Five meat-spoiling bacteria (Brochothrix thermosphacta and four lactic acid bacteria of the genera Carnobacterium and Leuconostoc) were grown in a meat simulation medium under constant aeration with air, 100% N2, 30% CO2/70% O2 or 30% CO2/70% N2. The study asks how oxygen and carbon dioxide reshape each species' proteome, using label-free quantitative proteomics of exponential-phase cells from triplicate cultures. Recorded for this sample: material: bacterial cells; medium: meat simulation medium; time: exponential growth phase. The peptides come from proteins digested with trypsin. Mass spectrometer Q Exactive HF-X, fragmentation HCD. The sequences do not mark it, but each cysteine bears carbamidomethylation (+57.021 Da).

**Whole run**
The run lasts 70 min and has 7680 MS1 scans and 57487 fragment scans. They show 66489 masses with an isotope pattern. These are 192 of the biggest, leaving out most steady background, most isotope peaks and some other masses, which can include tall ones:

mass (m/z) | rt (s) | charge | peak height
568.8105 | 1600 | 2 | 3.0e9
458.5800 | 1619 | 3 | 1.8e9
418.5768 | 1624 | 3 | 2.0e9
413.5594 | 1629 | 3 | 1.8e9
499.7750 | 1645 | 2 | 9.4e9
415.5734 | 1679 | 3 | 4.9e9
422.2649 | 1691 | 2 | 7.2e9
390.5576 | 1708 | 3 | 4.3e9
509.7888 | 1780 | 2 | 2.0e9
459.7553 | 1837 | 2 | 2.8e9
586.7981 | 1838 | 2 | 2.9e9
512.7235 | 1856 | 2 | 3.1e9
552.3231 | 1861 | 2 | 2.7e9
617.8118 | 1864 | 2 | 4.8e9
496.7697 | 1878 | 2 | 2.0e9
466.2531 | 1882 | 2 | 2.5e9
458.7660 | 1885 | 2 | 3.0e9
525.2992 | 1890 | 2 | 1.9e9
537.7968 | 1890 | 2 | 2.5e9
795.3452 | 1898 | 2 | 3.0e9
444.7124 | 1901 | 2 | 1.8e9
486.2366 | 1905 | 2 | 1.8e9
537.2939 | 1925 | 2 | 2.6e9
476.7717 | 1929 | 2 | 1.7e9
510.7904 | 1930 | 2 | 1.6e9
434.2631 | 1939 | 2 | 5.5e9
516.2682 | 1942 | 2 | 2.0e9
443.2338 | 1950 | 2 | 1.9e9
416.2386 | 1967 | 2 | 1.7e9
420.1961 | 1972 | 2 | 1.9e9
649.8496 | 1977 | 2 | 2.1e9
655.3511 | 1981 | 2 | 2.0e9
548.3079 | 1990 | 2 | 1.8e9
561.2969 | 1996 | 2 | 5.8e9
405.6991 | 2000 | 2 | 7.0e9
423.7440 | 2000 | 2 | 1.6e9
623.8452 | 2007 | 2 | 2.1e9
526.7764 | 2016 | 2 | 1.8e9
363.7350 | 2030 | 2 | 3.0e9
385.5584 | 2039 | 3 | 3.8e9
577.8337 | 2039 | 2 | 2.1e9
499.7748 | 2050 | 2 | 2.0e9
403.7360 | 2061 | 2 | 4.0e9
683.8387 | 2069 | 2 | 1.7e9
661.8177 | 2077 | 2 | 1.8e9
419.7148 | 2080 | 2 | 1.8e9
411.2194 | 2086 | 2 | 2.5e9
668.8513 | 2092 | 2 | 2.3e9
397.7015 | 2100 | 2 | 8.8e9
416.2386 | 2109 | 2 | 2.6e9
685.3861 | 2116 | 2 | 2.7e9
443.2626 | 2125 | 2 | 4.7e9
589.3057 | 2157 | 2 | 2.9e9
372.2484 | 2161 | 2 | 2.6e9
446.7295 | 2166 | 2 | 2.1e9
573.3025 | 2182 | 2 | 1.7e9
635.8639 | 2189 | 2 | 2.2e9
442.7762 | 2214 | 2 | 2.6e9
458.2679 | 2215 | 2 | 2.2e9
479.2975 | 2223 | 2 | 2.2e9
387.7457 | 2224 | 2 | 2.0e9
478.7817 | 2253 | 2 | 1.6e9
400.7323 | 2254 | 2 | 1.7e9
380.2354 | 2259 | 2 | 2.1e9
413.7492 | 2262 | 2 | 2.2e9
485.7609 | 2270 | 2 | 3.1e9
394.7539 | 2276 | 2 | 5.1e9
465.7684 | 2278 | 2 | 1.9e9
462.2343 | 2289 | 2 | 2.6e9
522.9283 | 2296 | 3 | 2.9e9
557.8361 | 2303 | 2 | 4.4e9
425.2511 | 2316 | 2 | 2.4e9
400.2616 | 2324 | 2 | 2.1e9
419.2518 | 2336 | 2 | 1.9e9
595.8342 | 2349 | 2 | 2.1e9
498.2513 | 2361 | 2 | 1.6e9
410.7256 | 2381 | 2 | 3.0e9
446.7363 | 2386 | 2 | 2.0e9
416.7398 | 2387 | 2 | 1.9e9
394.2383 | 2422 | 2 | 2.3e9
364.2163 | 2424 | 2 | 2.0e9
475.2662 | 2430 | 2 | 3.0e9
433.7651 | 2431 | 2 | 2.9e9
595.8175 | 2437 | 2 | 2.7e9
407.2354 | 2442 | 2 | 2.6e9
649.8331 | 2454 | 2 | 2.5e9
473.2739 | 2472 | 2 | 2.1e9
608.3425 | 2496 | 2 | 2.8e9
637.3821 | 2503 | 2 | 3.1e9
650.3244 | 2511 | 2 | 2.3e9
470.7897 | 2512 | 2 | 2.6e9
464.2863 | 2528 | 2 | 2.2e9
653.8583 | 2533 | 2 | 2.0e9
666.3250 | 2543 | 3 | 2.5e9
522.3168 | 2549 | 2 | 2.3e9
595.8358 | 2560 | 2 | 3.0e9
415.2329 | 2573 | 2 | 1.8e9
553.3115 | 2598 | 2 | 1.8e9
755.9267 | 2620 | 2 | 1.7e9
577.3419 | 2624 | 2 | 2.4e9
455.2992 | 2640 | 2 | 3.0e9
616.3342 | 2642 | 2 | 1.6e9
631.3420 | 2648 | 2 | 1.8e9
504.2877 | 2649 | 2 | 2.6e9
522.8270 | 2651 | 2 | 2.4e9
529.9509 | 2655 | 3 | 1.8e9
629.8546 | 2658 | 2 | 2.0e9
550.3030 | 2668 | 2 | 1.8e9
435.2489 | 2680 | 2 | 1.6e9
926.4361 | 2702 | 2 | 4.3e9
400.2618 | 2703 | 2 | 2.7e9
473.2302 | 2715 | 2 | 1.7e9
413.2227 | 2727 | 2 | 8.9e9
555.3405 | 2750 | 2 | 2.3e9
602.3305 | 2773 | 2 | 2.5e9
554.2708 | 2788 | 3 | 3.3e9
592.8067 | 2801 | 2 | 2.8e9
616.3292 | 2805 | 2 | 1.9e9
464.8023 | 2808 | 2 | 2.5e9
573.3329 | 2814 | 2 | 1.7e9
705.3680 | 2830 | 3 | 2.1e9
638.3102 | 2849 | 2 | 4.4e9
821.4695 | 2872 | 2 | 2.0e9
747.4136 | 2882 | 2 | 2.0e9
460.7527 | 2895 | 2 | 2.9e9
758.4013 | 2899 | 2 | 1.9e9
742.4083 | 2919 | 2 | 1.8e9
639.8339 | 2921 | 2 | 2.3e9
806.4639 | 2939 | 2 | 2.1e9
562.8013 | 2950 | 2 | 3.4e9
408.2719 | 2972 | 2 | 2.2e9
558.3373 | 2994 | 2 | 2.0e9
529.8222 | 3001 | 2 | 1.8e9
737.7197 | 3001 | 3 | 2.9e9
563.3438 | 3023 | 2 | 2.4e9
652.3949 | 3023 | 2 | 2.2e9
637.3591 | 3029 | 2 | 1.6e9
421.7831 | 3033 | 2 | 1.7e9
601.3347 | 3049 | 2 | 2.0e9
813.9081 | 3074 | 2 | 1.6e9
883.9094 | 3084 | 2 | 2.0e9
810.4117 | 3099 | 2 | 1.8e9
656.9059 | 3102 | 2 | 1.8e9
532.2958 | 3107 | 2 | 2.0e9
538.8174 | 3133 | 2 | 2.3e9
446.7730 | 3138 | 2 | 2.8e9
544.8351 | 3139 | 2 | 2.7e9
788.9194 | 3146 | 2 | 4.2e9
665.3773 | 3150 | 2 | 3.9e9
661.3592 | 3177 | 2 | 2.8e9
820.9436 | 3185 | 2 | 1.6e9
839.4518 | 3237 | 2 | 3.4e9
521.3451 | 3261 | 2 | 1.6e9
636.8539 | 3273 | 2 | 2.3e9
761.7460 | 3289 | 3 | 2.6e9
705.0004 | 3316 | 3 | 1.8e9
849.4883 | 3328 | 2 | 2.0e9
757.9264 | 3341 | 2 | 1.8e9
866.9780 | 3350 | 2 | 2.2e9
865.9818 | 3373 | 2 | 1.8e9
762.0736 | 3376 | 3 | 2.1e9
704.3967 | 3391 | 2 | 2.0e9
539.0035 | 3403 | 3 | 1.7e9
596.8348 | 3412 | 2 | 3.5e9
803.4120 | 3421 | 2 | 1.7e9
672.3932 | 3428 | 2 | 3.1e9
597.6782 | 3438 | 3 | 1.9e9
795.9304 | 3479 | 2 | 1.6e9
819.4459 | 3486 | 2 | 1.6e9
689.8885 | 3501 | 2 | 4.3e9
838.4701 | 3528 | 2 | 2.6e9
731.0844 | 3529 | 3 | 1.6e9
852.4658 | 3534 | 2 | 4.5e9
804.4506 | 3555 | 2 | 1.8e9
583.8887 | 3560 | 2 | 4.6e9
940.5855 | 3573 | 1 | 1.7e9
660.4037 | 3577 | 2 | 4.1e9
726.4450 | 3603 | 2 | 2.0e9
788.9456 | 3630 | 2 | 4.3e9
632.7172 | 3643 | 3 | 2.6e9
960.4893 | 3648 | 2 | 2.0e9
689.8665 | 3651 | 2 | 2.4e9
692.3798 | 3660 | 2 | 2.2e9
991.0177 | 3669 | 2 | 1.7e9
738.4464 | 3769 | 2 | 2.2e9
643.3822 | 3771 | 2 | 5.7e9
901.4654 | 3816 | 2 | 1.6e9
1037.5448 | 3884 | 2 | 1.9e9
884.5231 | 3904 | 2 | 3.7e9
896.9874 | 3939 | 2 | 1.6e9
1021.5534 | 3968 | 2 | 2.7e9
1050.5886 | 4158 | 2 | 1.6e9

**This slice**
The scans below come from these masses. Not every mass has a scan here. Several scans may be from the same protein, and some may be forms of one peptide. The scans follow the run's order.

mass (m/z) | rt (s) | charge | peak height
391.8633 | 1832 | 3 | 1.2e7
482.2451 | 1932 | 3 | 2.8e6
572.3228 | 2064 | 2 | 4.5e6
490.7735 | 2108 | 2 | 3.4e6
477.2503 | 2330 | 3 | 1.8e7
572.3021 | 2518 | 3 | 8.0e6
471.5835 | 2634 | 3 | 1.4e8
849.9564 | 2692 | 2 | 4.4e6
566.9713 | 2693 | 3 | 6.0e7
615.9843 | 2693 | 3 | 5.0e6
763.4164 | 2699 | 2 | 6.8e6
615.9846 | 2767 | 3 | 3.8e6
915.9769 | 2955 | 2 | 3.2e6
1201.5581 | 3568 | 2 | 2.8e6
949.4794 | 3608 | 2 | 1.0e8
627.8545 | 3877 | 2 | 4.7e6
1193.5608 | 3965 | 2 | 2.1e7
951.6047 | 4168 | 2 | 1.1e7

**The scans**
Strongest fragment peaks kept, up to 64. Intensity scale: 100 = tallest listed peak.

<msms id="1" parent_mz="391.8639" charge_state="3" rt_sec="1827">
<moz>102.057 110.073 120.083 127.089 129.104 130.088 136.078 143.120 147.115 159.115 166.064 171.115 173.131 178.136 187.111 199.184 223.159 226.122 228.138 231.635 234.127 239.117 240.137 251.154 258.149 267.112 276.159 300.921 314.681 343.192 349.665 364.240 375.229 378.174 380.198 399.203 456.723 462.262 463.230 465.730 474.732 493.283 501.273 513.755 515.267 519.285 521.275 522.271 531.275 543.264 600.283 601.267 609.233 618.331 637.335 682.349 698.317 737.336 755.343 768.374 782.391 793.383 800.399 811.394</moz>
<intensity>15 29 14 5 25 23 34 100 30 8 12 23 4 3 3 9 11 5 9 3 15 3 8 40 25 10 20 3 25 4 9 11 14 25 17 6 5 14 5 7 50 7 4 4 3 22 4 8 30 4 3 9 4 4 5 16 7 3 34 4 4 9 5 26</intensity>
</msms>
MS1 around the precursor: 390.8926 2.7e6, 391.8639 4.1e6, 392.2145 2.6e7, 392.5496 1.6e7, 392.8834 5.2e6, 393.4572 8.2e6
Assignment: no peptide assigned

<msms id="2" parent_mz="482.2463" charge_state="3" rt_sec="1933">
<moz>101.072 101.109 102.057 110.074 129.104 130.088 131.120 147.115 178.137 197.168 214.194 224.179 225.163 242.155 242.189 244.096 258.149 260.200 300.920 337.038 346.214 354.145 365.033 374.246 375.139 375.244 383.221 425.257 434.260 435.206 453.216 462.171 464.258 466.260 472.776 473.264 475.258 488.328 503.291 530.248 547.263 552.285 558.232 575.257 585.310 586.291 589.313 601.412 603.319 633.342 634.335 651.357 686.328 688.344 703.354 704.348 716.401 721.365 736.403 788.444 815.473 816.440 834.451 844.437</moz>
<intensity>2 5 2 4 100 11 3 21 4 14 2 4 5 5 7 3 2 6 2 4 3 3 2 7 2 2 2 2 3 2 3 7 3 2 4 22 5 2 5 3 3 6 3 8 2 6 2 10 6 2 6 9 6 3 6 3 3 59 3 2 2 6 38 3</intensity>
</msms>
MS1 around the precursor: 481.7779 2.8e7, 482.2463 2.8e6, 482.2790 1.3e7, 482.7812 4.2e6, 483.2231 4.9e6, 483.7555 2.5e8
Assignment: LQM(ox)INAEVM(ox)AHR 50%
Source protein: DUF1128 domain-containing protein (CNY62_08725, A0A1D2LEA2), if the peptide is right
Matched peaks:
* 101.072 = imm. Q
* 110.074 = imm. H
* 383.221 = y3
* 530.248 = y4

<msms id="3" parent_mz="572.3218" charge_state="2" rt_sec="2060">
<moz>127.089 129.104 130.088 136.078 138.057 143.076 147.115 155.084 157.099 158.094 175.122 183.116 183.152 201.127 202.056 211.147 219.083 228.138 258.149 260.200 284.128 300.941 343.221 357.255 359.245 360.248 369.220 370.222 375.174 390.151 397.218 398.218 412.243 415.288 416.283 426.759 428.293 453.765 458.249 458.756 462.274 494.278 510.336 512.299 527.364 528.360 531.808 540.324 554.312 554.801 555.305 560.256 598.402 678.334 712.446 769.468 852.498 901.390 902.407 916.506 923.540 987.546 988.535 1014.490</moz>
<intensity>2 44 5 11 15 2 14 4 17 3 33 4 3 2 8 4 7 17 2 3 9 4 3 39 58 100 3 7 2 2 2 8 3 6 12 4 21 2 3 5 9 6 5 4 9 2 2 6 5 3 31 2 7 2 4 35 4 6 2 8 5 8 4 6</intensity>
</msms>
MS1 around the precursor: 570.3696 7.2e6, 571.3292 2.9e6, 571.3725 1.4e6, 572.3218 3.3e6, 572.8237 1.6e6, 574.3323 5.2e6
Assignment: GVAM(ox)GNAVAPLK 99%
Source protein: Cof-type HAD-IIB family hydrolase (BTBSAS_40132, A0A1D2KMY5)
Matched peaks:
* 129.104 = a2
* 130.088 = y1-NH3
* 147.115 = y1
* 157.099 = b2
* 228.138 = b3
* 260.200 = y2
* 357.255 = y3
* 375.174 = b4
* 390.151 = int(AM(ox)GN)
* 426.759 = y9-CH4SO²⁺
* 428.293 = y4
* 458.756 = y9²⁺
* 462.274 = y10-CH4SO²⁺
* 494.278 = y10²⁺
* 510.336 = y5-NH3
* 527.364 = y5
* 540.324 = precursor-CH4SO²⁺
* 598.402 = y6
* 712.446 = y7
* 769.468 = y8
* 916.506 = y9
* 923.540 = y10-CH4SO
* 987.546 = y10

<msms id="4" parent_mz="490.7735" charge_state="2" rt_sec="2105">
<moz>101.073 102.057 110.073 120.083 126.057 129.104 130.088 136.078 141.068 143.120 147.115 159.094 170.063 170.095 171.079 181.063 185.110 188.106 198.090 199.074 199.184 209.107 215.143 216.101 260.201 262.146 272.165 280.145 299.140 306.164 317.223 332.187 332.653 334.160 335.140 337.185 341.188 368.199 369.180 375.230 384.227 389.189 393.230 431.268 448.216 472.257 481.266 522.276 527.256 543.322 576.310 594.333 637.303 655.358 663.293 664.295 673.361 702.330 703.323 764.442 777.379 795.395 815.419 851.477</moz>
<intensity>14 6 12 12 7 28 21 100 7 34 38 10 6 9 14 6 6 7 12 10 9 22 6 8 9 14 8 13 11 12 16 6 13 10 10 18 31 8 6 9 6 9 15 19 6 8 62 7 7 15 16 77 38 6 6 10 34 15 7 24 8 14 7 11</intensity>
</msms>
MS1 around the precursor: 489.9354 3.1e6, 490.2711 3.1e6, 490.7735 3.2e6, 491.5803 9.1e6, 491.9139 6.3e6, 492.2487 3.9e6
Assignment: QSGIYNGLK selected as M+1 99%
Source protein: Cof-type HAD-IIB family hydrolase (BTBSAS_40132, A0A1D2KMY5)
Matched peaks:
* 101.073 = a1
* 129.104 = y1-H2O
* 130.088 = y1-NH3
* 136.078 = imm. Y
* 147.115 = y1
* 188.106 = a2
* 198.090 = b2-H2O
* 199.074 = b2-NH3
* 216.101 = b2
* 260.201 = y2
* 317.223 = y3
* 335.140 = int(YNG)
* 368.199 = b4-H2O
* 369.180 = b4-NH3
* 431.268 = y4
* 481.266 = precursor-H2O²⁺
* 594.333 = y5
* 702.330 = b7-H2O
* 764.442 = y7
* 815.419 = b8-H2O
* 851.477 = y8

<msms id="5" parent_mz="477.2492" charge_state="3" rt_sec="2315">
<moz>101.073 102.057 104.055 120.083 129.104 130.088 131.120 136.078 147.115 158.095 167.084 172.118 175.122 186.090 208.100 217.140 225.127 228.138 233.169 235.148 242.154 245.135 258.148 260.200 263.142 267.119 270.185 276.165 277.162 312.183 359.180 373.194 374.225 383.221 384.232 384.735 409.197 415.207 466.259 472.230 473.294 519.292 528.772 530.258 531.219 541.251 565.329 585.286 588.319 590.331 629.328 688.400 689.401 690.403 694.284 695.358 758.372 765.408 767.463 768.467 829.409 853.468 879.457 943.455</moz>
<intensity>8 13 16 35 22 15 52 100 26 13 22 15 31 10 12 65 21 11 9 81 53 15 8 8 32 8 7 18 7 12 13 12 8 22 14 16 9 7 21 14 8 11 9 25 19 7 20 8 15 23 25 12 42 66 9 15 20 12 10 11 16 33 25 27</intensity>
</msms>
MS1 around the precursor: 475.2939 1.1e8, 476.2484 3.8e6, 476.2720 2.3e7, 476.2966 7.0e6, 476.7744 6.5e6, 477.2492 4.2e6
Assignment: LQMINAEVM(ox)AHR selected as M+1 99%
Source protein: DUF1128 domain-containing protein (CNY62_08725, A0A1D2LEA2)
Matched peaks:
* 101.073 = imm. Q
* 102.057 = imm. E
* 104.055 = imm. M
* 158.095 = y1-NH3
* 175.122 = y1
* 225.127 = b2-NH3
* 242.154 = b2
* 312.183 = y2
* 359.180 = int(MIN)
* 373.194 = b3
* 383.221 = y3
* 415.207 = y7²⁺
* 466.259 = y4-CH4SO
* 472.230 = y8²⁺
* 528.772 = y9²⁺
* 530.258 = y4
* 565.329 = y5-CH4SO
* 585.286 = y10-H2O²⁺
* 629.328 = y5
* 758.372 = y6
* 765.408 = y7-CH4SO
* 829.409 = y7
* 879.457 = y8-CH4SO
* 943.455 = y8

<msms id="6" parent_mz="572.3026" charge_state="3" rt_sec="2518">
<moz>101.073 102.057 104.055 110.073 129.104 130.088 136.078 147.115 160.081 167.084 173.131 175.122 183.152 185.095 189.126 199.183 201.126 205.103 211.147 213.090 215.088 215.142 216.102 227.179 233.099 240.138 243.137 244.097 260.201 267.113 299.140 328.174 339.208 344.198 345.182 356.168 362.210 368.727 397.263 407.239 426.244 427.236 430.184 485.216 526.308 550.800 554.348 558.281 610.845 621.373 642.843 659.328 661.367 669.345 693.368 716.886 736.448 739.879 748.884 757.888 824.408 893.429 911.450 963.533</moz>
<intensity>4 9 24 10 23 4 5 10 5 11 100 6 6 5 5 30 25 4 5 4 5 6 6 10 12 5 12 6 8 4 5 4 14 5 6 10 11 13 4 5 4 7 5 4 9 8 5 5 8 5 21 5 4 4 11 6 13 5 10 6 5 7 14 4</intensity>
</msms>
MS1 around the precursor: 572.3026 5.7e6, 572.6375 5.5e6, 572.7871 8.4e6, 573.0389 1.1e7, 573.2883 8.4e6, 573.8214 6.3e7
Assignment: SLETPSHENVTIM(ox)LK 99%
Source protein: DUF1128 domain-containing protein (CNY62_08725, A0A1D2LEA2)
Matched peaks:
* 102.057 = imm. E
* 104.055 = imm. M
* 110.073 = imm. H
* 129.104 = y1-H2O
* 130.088 = y1-NH3
* 147.115 = y1
* 167.084 = int(PS-H2O)
* 173.131 = a2
* 185.095 = int(PS)
* 201.126 = b2
* 215.142 = int(TI)
* 216.102 = int(EN-CO)
* 243.137 = int(LE)
* 244.097 = int(EN)
* 260.201 = y2
* 267.113 = int(HE)
* 407.239 = y3
* 550.800 = y9²⁺
* 610.845 = y11-CH4SO²⁺
* 621.373 = y5
* 642.843 = y11²⁺
* 661.367 = y12-CH4SO²⁺
* 693.368 = y12²⁺
* 748.884 = y13-H2O²⁺
* 757.888 = y13²⁺
* 963.533 = y8

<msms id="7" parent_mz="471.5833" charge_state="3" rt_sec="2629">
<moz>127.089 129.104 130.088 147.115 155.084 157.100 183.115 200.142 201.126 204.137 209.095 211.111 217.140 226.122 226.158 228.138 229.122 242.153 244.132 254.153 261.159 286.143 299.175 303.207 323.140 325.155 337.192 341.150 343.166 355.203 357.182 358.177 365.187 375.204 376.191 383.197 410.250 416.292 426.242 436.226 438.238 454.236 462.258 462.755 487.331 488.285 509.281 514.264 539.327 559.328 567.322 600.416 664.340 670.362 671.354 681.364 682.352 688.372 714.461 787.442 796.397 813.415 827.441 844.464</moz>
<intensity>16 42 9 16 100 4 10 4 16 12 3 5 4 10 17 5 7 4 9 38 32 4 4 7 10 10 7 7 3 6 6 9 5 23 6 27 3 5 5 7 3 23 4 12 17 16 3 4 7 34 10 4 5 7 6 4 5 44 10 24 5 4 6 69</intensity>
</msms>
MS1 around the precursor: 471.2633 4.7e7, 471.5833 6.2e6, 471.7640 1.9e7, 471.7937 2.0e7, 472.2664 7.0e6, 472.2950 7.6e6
Assignment: LQMINAEVMAHR 55%
Source protein: DUF1128 domain-containing protein (CNY62_08725, A0A1D2LEA2), if the peptide is right
Matched peaks:
* 242.153 = b2
* 514.264 = y4
* 671.354 = b6
* 813.415 = y7

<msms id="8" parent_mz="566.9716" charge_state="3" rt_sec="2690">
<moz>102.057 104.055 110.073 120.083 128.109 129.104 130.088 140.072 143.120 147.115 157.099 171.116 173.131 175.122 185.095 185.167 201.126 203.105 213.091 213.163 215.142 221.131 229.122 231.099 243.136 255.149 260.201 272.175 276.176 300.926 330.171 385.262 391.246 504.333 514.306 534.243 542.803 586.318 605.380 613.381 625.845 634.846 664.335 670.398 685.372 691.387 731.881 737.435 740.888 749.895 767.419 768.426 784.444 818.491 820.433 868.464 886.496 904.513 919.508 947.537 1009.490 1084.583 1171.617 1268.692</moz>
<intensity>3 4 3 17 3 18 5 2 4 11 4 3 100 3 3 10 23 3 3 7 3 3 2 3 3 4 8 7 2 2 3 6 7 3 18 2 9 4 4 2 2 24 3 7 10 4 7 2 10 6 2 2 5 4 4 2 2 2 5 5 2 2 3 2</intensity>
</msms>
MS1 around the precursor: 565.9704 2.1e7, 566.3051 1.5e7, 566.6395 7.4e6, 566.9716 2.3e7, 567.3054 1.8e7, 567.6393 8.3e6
Compared with scan 6, the neutral mass is about 15.99 Da lighter. Recurring here: that scan's b2, y1 and y2. Shifted by that mass, divided by the ion's charge: that scan's y3 to 391.246, y5 to 605.380, y8 to 947.537, y9²⁺ to 542.803, y11²⁺ to 634.846.
Assignment: SLETPSHENVTIMLK 99%
Source protein: DUF1128 domain-containing protein (CNY62_08725, A0A1D2LEA2)
Matched peaks:
* 102.057 = imm. E
* 104.055 = imm. M
* 110.073 = imm. H
* 129.104 = y1-H2O
* 130.088 = y1-NH3
* 147.115 = y1
* 157.099 = int(PS-CO)
* 173.131 = a2
* 185.095 = int(PS)
* 201.126 = b2
* 203.105 = int(ET-CO)
* 213.091 = int(ET-H2O)
* 215.142 = int(TI)
* 231.099 = int(ET)
* 243.136 = int(LE)
* 260.201 = y2
* 330.171 = b3
* 391.246 = y3
* 504.333 = y4
* 542.803 = y9²⁺
* 586.318 = y10²⁺
* 605.380 = y5
* 625.845 = y11-H2O²⁺
* 634.846 = y11²⁺
* 685.372 = y12²⁺
* 740.888 = y13-H2O²⁺
* 749.895 = y13²⁺
* 818.491 = y7
* 947.537 = y8
* 1268.692 = y11

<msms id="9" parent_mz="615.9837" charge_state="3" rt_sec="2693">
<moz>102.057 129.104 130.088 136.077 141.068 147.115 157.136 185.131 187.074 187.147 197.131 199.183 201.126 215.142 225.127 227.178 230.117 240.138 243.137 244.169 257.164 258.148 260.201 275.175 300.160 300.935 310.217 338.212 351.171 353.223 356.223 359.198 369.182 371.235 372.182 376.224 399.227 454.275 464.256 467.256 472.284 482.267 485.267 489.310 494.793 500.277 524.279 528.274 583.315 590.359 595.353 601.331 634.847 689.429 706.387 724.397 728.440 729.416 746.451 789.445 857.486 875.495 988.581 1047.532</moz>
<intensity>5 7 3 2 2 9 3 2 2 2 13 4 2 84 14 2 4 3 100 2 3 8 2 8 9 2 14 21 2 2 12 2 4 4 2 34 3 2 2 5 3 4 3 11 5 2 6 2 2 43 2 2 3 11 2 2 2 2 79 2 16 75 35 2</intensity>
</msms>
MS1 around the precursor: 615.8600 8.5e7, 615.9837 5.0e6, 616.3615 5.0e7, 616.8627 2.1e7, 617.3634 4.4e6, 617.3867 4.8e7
Assignment: M(ox)SLETPSHENVTIMLK 35%; or MSLETPSHENVTIM(ox)LK 20%
The site of the modification is ambiguous.
Source protein: DUF1128 domain-containing protein (CNY62_08725, A0A1D2LEA2), if the peptide is right
Matched peaks (best match):
* 130.088 = y1-NH3
* 147.115 = y1
* 260.201 = y2
* 634.847 = y11²⁺

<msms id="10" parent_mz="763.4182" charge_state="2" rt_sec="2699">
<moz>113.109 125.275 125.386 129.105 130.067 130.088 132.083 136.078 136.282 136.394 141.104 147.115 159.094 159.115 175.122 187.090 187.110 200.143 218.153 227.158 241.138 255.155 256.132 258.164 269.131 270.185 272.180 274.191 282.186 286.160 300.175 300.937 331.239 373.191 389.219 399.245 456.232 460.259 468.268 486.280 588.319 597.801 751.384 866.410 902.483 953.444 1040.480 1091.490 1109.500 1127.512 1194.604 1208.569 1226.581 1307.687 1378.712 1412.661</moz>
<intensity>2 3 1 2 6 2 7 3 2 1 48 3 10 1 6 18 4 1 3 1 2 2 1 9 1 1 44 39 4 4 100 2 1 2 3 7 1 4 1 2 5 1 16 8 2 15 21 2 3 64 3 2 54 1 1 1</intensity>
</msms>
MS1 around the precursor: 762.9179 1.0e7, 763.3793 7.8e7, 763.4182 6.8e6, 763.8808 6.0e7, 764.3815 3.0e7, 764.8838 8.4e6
Assignment: unassigned

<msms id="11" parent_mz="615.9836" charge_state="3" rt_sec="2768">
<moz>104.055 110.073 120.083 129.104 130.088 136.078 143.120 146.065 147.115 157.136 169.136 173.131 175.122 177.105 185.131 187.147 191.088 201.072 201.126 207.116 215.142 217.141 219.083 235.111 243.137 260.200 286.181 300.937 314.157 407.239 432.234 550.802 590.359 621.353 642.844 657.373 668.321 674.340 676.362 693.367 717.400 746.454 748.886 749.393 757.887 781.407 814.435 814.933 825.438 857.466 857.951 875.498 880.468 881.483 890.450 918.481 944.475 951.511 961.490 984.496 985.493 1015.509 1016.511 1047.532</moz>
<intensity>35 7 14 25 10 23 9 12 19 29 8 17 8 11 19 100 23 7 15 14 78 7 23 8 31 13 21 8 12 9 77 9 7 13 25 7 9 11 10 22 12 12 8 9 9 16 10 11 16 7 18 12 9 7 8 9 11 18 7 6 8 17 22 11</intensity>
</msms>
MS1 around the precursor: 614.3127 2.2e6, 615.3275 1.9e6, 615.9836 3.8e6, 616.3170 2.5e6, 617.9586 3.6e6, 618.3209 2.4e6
Relative to scan 6, the neutral mass is about 131.04 Da heavier. Recurring here: that scan's y1, y2, y3, y9²⁺, y11²⁺, y12²⁺ and y13²⁺.
Assignment: MSLETPSHENVTIM(ox)LK 99%
Source protein: DUF1128 domain-containing protein (CNY62_08725, A0A1D2LEA2)
Matched peaks:
* 104.055 = imm. M
* 110.073 = imm. H
* 129.104 = y1-H2O
* 130.088 = y1-NH3
* 147.115 = y1
* 191.088 = a2
* 201.072 = b2-H2O
* 219.083 = b2
* 260.200 = y2
* 314.157 = b3-H2O
* 407.239 = y3
* 550.802 = y9²⁺
* 642.844 = y11²⁺
* 693.367 = y12²⁺
* 748.886 = y13-H2O²⁺
* 749.393 = y13-H2O²⁺ isotope
* 757.887 = y13²⁺
* 814.435 = y14²⁺
* 814.933 = y14²⁺ isotope
* 857.951 = y15²⁺

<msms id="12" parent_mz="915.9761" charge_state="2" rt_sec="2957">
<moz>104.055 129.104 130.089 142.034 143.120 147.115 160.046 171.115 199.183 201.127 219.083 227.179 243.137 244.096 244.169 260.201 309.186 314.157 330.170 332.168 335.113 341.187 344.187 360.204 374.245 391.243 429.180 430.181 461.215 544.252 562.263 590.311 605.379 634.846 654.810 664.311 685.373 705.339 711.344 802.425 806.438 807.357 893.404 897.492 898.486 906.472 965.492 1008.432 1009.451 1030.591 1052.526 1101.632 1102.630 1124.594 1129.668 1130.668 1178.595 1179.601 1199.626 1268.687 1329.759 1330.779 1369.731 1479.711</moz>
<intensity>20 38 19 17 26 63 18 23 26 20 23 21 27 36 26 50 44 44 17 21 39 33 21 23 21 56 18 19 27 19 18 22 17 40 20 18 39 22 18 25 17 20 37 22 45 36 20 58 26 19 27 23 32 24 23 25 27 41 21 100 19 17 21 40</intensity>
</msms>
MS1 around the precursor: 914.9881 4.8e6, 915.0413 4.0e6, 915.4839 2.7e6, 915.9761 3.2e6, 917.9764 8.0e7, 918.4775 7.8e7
Assignment: MSLETPSHENVTIMLK selected as M+1 99%
Source protein: DUF1128 domain-containing protein (CNY62_08725, A0A1D2LEA2)
Matched peaks:
* 104.055 = imm. M
* 129.104 = y1-H2O
* 130.089 = y1-NH3
* 147.115 = y1
* 219.083 = b2
* 260.201 = y2
* 314.157 = b3-H2O
* 330.170 = int(SLE)
* 332.168 = b3
* 344.187 = int(LET)
* 391.243 = y3
* 461.215 = b4
* 544.252 = b5-H2O
* 562.263 = b5
* 605.379 = y5
* 634.846 = y11²⁺
* 654.810 = b12-H2O²⁺
* 664.311 = int(PSHENV)
* 685.373 = y12²⁺
* 711.344 = b13-H2O²⁺
* 806.438 = y14²⁺
* 906.472 = precursor-H2O²⁺
* 1268.687 = y11
* 1369.731 = y12

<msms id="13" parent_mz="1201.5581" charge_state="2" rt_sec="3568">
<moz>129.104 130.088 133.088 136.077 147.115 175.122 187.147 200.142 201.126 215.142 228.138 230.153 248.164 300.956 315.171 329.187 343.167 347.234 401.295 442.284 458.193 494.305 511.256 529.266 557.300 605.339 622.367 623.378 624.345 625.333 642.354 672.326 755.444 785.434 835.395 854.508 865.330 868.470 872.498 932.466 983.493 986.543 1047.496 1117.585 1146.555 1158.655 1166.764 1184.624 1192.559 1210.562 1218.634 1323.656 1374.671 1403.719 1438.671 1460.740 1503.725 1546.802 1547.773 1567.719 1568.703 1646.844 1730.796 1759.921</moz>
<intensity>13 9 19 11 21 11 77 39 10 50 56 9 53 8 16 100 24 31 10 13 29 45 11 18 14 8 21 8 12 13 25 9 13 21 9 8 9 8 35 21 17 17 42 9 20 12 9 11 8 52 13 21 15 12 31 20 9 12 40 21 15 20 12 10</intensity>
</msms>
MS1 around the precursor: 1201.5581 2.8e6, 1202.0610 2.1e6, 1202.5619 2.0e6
Assignment: TINLDDYEDLYDM(ox)YQFVTK 99%
Source protein: DUF1128 domain-containing protein (CNY62_08725, A0A1D2LEA2)
Matched peaks:
* 129.104 = y1-H2O
* 130.088 = y1-NH3
* 136.077 = imm. Y
* 147.115 = y1
* 187.147 = a2
* 200.142 = int(IN-CO)
* 215.142 = b2
* 228.138 = int(IN)
* 230.153 = y2-H2O
* 248.164 = y2
* 329.187 = b3
* 343.167 = int(NLD)
* 347.234 = y3
* 458.193 = int(NLDD)
* 494.305 = y4
* 557.300 = b5
* 605.339 = y5-NH3
* 622.367 = y5
* 672.326 = b6
* 785.434 = y6
* 835.395 = b7
* 868.470 = y7-CH4SO
* 932.466 = y7
* 983.493 = y8-CH4SO
* 1047.496 = y8
* 1146.555 = y9-CH4SO
* 1192.559 = b10
* 1210.562 = y9
* 1323.656 = y10
* 1374.671 = y11-CH4SO
* 1438.671 = y11
* 1503.725 = y12-CH4SO
* 1567.719 = y12
* 1730.796 = y13
Looks chimeric with: SLNVDIIVSGGQTMNPSTADLLR, charge 2, m/z 1201.14; its peaks: y1 175.122, b2 201.126, b3 315.171, y3 401.295, b5 529.266, b6 642.354, b7 755.444, b8 854.508, y8 872.498, y9 986.543, y10 1117.585, y11 1218.634, y13 1403.719, y14 1460.740, y15 1547.773, y16 1646.844, y17 1759.921

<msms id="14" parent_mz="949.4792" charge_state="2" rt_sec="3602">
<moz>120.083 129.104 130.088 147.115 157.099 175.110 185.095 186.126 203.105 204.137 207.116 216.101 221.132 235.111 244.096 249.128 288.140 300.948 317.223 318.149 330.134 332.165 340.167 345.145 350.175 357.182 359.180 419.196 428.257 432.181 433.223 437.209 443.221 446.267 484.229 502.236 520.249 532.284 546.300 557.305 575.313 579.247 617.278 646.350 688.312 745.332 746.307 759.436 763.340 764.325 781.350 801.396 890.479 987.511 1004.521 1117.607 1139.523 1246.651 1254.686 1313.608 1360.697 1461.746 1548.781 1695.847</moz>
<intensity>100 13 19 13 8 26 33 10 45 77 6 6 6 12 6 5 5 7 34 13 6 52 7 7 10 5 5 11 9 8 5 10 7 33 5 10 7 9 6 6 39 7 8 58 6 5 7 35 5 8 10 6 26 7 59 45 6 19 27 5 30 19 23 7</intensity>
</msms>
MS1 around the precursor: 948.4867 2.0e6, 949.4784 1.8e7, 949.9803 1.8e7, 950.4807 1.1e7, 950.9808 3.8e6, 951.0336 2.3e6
Assignment: TTFSTNELNMLAEEIGK 99%
Source protein: DUF1128 domain-containing protein (CNY62_08725, A0A1D2LEA2)
Matched peaks:
* 120.083 = imm. F
* 129.104 = y1-H2O
* 130.088 = y1-NH3
* 147.115 = y1
* 175.110 = a2
* 185.095 = b2-H2O
* 186.126 = y2-H2O
* 203.105 = b2
* 204.137 = y2
* 207.116 = int(FS-CO)
* 216.101 = int(TN)
* 221.132 = int(TF-CO)
* 235.111 = int(FS)
* 244.096 = int(NE)
* 249.128 = int(TF)
* 317.223 = y3
* 330.134 = int(AEE)
* 332.165 = b3-H2O
* 345.145 = int(TNE)
* 350.175 = b3
* 357.182 = int(NEL)
* 359.180 = int(LNM)
* 419.196 = b4-H2O
* 428.257 = y4-H2O
* 432.181 = int(STNE)
* 437.209 = b4
* 443.221 = int(LAEE)
* 446.267 = y4
* 520.249 = b5-H2O
* 557.305 = y5-H2O
* 575.313 = y5
* 646.350 = y6
* 759.436 = y7
* 763.340 = b7-H2O
* 764.325 = b7-NH3
* 781.350 = b7
* 890.479 = y8
* 1004.521 = y9
* 1117.607 = y10
* 1139.523 = b10
* 1246.651 = y11
* 1360.697 = y12
* 1461.746 = y13
* 1548.781 = y14
* 1695.847 = y15

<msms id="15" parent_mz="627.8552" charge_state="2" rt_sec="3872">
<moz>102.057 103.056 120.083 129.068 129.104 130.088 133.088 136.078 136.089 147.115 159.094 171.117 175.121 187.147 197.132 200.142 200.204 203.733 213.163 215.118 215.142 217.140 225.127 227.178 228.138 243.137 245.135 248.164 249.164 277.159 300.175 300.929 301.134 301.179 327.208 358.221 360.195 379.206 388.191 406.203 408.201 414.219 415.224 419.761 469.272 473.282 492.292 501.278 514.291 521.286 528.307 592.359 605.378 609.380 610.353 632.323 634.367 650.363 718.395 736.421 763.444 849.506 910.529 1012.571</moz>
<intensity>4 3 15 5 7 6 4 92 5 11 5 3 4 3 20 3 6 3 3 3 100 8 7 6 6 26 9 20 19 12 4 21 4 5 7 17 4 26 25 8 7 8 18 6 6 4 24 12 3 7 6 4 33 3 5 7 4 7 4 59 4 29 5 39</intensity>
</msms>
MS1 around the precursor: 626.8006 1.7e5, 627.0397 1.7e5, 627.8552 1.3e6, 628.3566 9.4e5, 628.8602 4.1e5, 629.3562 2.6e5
Assignment: EIYLMLLMTK 99%
Source protein: Cof-type HAD-IIB family hydrolase (BTBSAS_40132, A0A1D2KMY5)
Matched peaks:
* 102.057 = a1
* 129.104 = y1-H2O
* 130.088 = y1-NH3
* 136.078 = imm. Y
* 147.115 = y1
* 215.142 = a2
* 217.140 = int(LM-CO)
* 225.127 = b2-H2O
* 227.178 = int(LL)
* 243.137 = b2
* 245.135 = int(LM)
* 248.164 = y2
* 249.164 = int(IY-CO)
* 277.159 = int(IY)
* 358.221 = int(LML)
* 379.206 = y3
* 388.191 = b3-H2O
* 406.203 = b3
* 408.201 = int(YLM)
* 492.292 = y4
* 501.278 = b4-H2O
* 521.286 = int(IYLM)
* 605.378 = y5
* 632.323 = b5-H2O
* 736.421 = y6
* 849.506 = y7
* 1012.571 = y8

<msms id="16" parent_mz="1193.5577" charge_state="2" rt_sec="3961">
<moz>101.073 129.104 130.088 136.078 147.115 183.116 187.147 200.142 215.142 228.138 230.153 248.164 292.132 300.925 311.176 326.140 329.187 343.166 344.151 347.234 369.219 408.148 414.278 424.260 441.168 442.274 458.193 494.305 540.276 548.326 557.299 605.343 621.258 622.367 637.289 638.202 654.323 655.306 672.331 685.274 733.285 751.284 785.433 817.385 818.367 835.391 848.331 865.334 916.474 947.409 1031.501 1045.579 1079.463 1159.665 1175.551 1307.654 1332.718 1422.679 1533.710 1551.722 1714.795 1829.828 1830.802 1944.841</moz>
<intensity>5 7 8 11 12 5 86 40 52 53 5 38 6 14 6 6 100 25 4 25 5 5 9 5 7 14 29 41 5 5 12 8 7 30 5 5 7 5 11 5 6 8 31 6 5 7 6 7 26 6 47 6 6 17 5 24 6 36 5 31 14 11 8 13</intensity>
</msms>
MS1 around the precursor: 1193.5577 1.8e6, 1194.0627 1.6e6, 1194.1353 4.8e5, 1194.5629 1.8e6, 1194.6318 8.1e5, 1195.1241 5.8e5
Compared with scan 13, this peptide measures about 16.00 Da lighter. The peaks in common include that scan's b6, b7, y1, y2, y3, y4, y5 and y6. Moved by the same mass: scan 13's y7 to 916.474, y8 to 1031.501, y10 to 1307.654, y11 to 1422.679, y12 to 1551.722.
Assignment: TINLDDYEDLYDMYQFVTK 99%
Source protein: DUF1128 domain-containing protein (CNY62_08725, A0A1D2LEA2)
Matched peaks:
* 101.073 = imm. Q
* 129.104 = y1-H2O
* 130.088 = y1-NH3
* 136.078 = imm. Y
* 147.115 = y1
* 187.147 = a2
* 200.142 = int(IN-CO)
* 215.142 = b2
* 228.138 = int(IN)
* 230.153 = y2-H2O
* 248.164 = y2
* 292.132 = int(YQ)
* 311.176 = b3-H2O
* 329.187 = b3
* 343.166 = int(NLD)
* 344.151 = int(LDD)
* 347.234 = y3
* 408.148 = int(DYE)
* 414.278 = a4
* 424.260 = b4-H2O
* 442.274 = b4
* 458.193 = int(NLDD)
* 494.305 = y4
* 540.276 = b5-NH3
* 557.299 = b5
* 605.343 = y5-NH3
* 622.367 = y5
* 654.323 = y10²⁺
* 655.306 = b6-NH3
* 672.331 = b6
* 785.433 = y6
* 817.385 = b7-H2O
* 818.367 = b7-NH3
* 835.391 = b7
* 916.474 = y7
* 947.409 = b8-NH3
* 1031.501 = y8
* 1079.463 = b9
* 1307.654 = y10
* 1422.679 = y11
* 1533.710 = y12-H2O
* 1551.722 = y12
* 1714.795 = y13
* 1829.828 = y14
* 1944.841 = y15

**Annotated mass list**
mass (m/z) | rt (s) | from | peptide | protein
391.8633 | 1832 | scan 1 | not assigned | -
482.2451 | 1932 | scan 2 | LQM(ox)INAEVM(ox)AHR (only a guess) | DUF1128 domain-containing protein (A0A1D2LEA2), if the peptide is right
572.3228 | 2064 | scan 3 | GVAM(ox)GNAVAPLK | Cof-type HAD-IIB family hydrolase (A0A1D2KMY5)
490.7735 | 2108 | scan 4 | QSGIYNGLK selected as M+1 | Cof-type HAD-IIB family hydrolase (A0A1D2KMY5)
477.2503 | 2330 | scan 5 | LQMINAEVM(ox)AHR selected as M+1 | DUF1128 domain-containing protein (A0A1D2LEA2)
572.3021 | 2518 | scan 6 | SLETPSHENVTIM(ox)LK | DUF1128 domain-containing protein (A0A1D2LEA2)
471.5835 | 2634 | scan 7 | LQMINAEVMAHR (uncertain) | DUF1128 domain-containing protein (A0A1D2LEA2), if the peptide is right
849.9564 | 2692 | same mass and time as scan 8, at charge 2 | SLETPSHENVTIMLK | DUF1128 domain-containing protein (A0A1D2LEA2)
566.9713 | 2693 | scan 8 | SLETPSHENVTIMLK | DUF1128 domain-containing protein (A0A1D2LEA2)
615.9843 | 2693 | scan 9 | M(ox)SLETPSHENVTIMLK (only a guess) | DUF1128 domain-containing protein (A0A1D2LEA2), if the peptide is right
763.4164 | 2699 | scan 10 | not assigned | -
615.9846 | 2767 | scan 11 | MSLETPSHENVTIM(ox)LK | DUF1128 domain-containing protein (A0A1D2LEA2)
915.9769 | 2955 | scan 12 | MSLETPSHENVTIMLK selected as M+1 | DUF1128 domain-containing protein (A0A1D2LEA2)
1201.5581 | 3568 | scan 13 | TINLDDYEDLYDM(ox)YQFVTK | DUF1128 domain-containing protein (A0A1D2LEA2)
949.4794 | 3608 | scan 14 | TTFSTNELNMLAEEIGK | DUF1128 domain-containing protein (A0A1D2LEA2)
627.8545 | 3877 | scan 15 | EIYLMLLMTK | Cof-type HAD-IIB family hydrolase (A0A1D2KMY5)
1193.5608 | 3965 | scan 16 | TINLDDYEDLYDMYQFVTK | DUF1128 domain-containing protein (A0A1D2LEA2)
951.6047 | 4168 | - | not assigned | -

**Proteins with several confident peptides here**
- Scans 3, 4 and 15: 3 peptides of Cof-type HAD-IIB family hydrolase (BTBSAS_40132, A0A1D2KMY5). These scans cover residues 143-152, 221-232 and 244-252 of its 257 residues.
- Scans 5, 6, 8, 11, 12, 13, 14 and 16: 5 peptides of DUF1128 domain-containing protein (CNY62_08725, A0A1D2LEA2). These scans cover residues 1-16, 22-52 and 54-70 of its 76 residues. Scans 2, 7 and 9 may belong here too.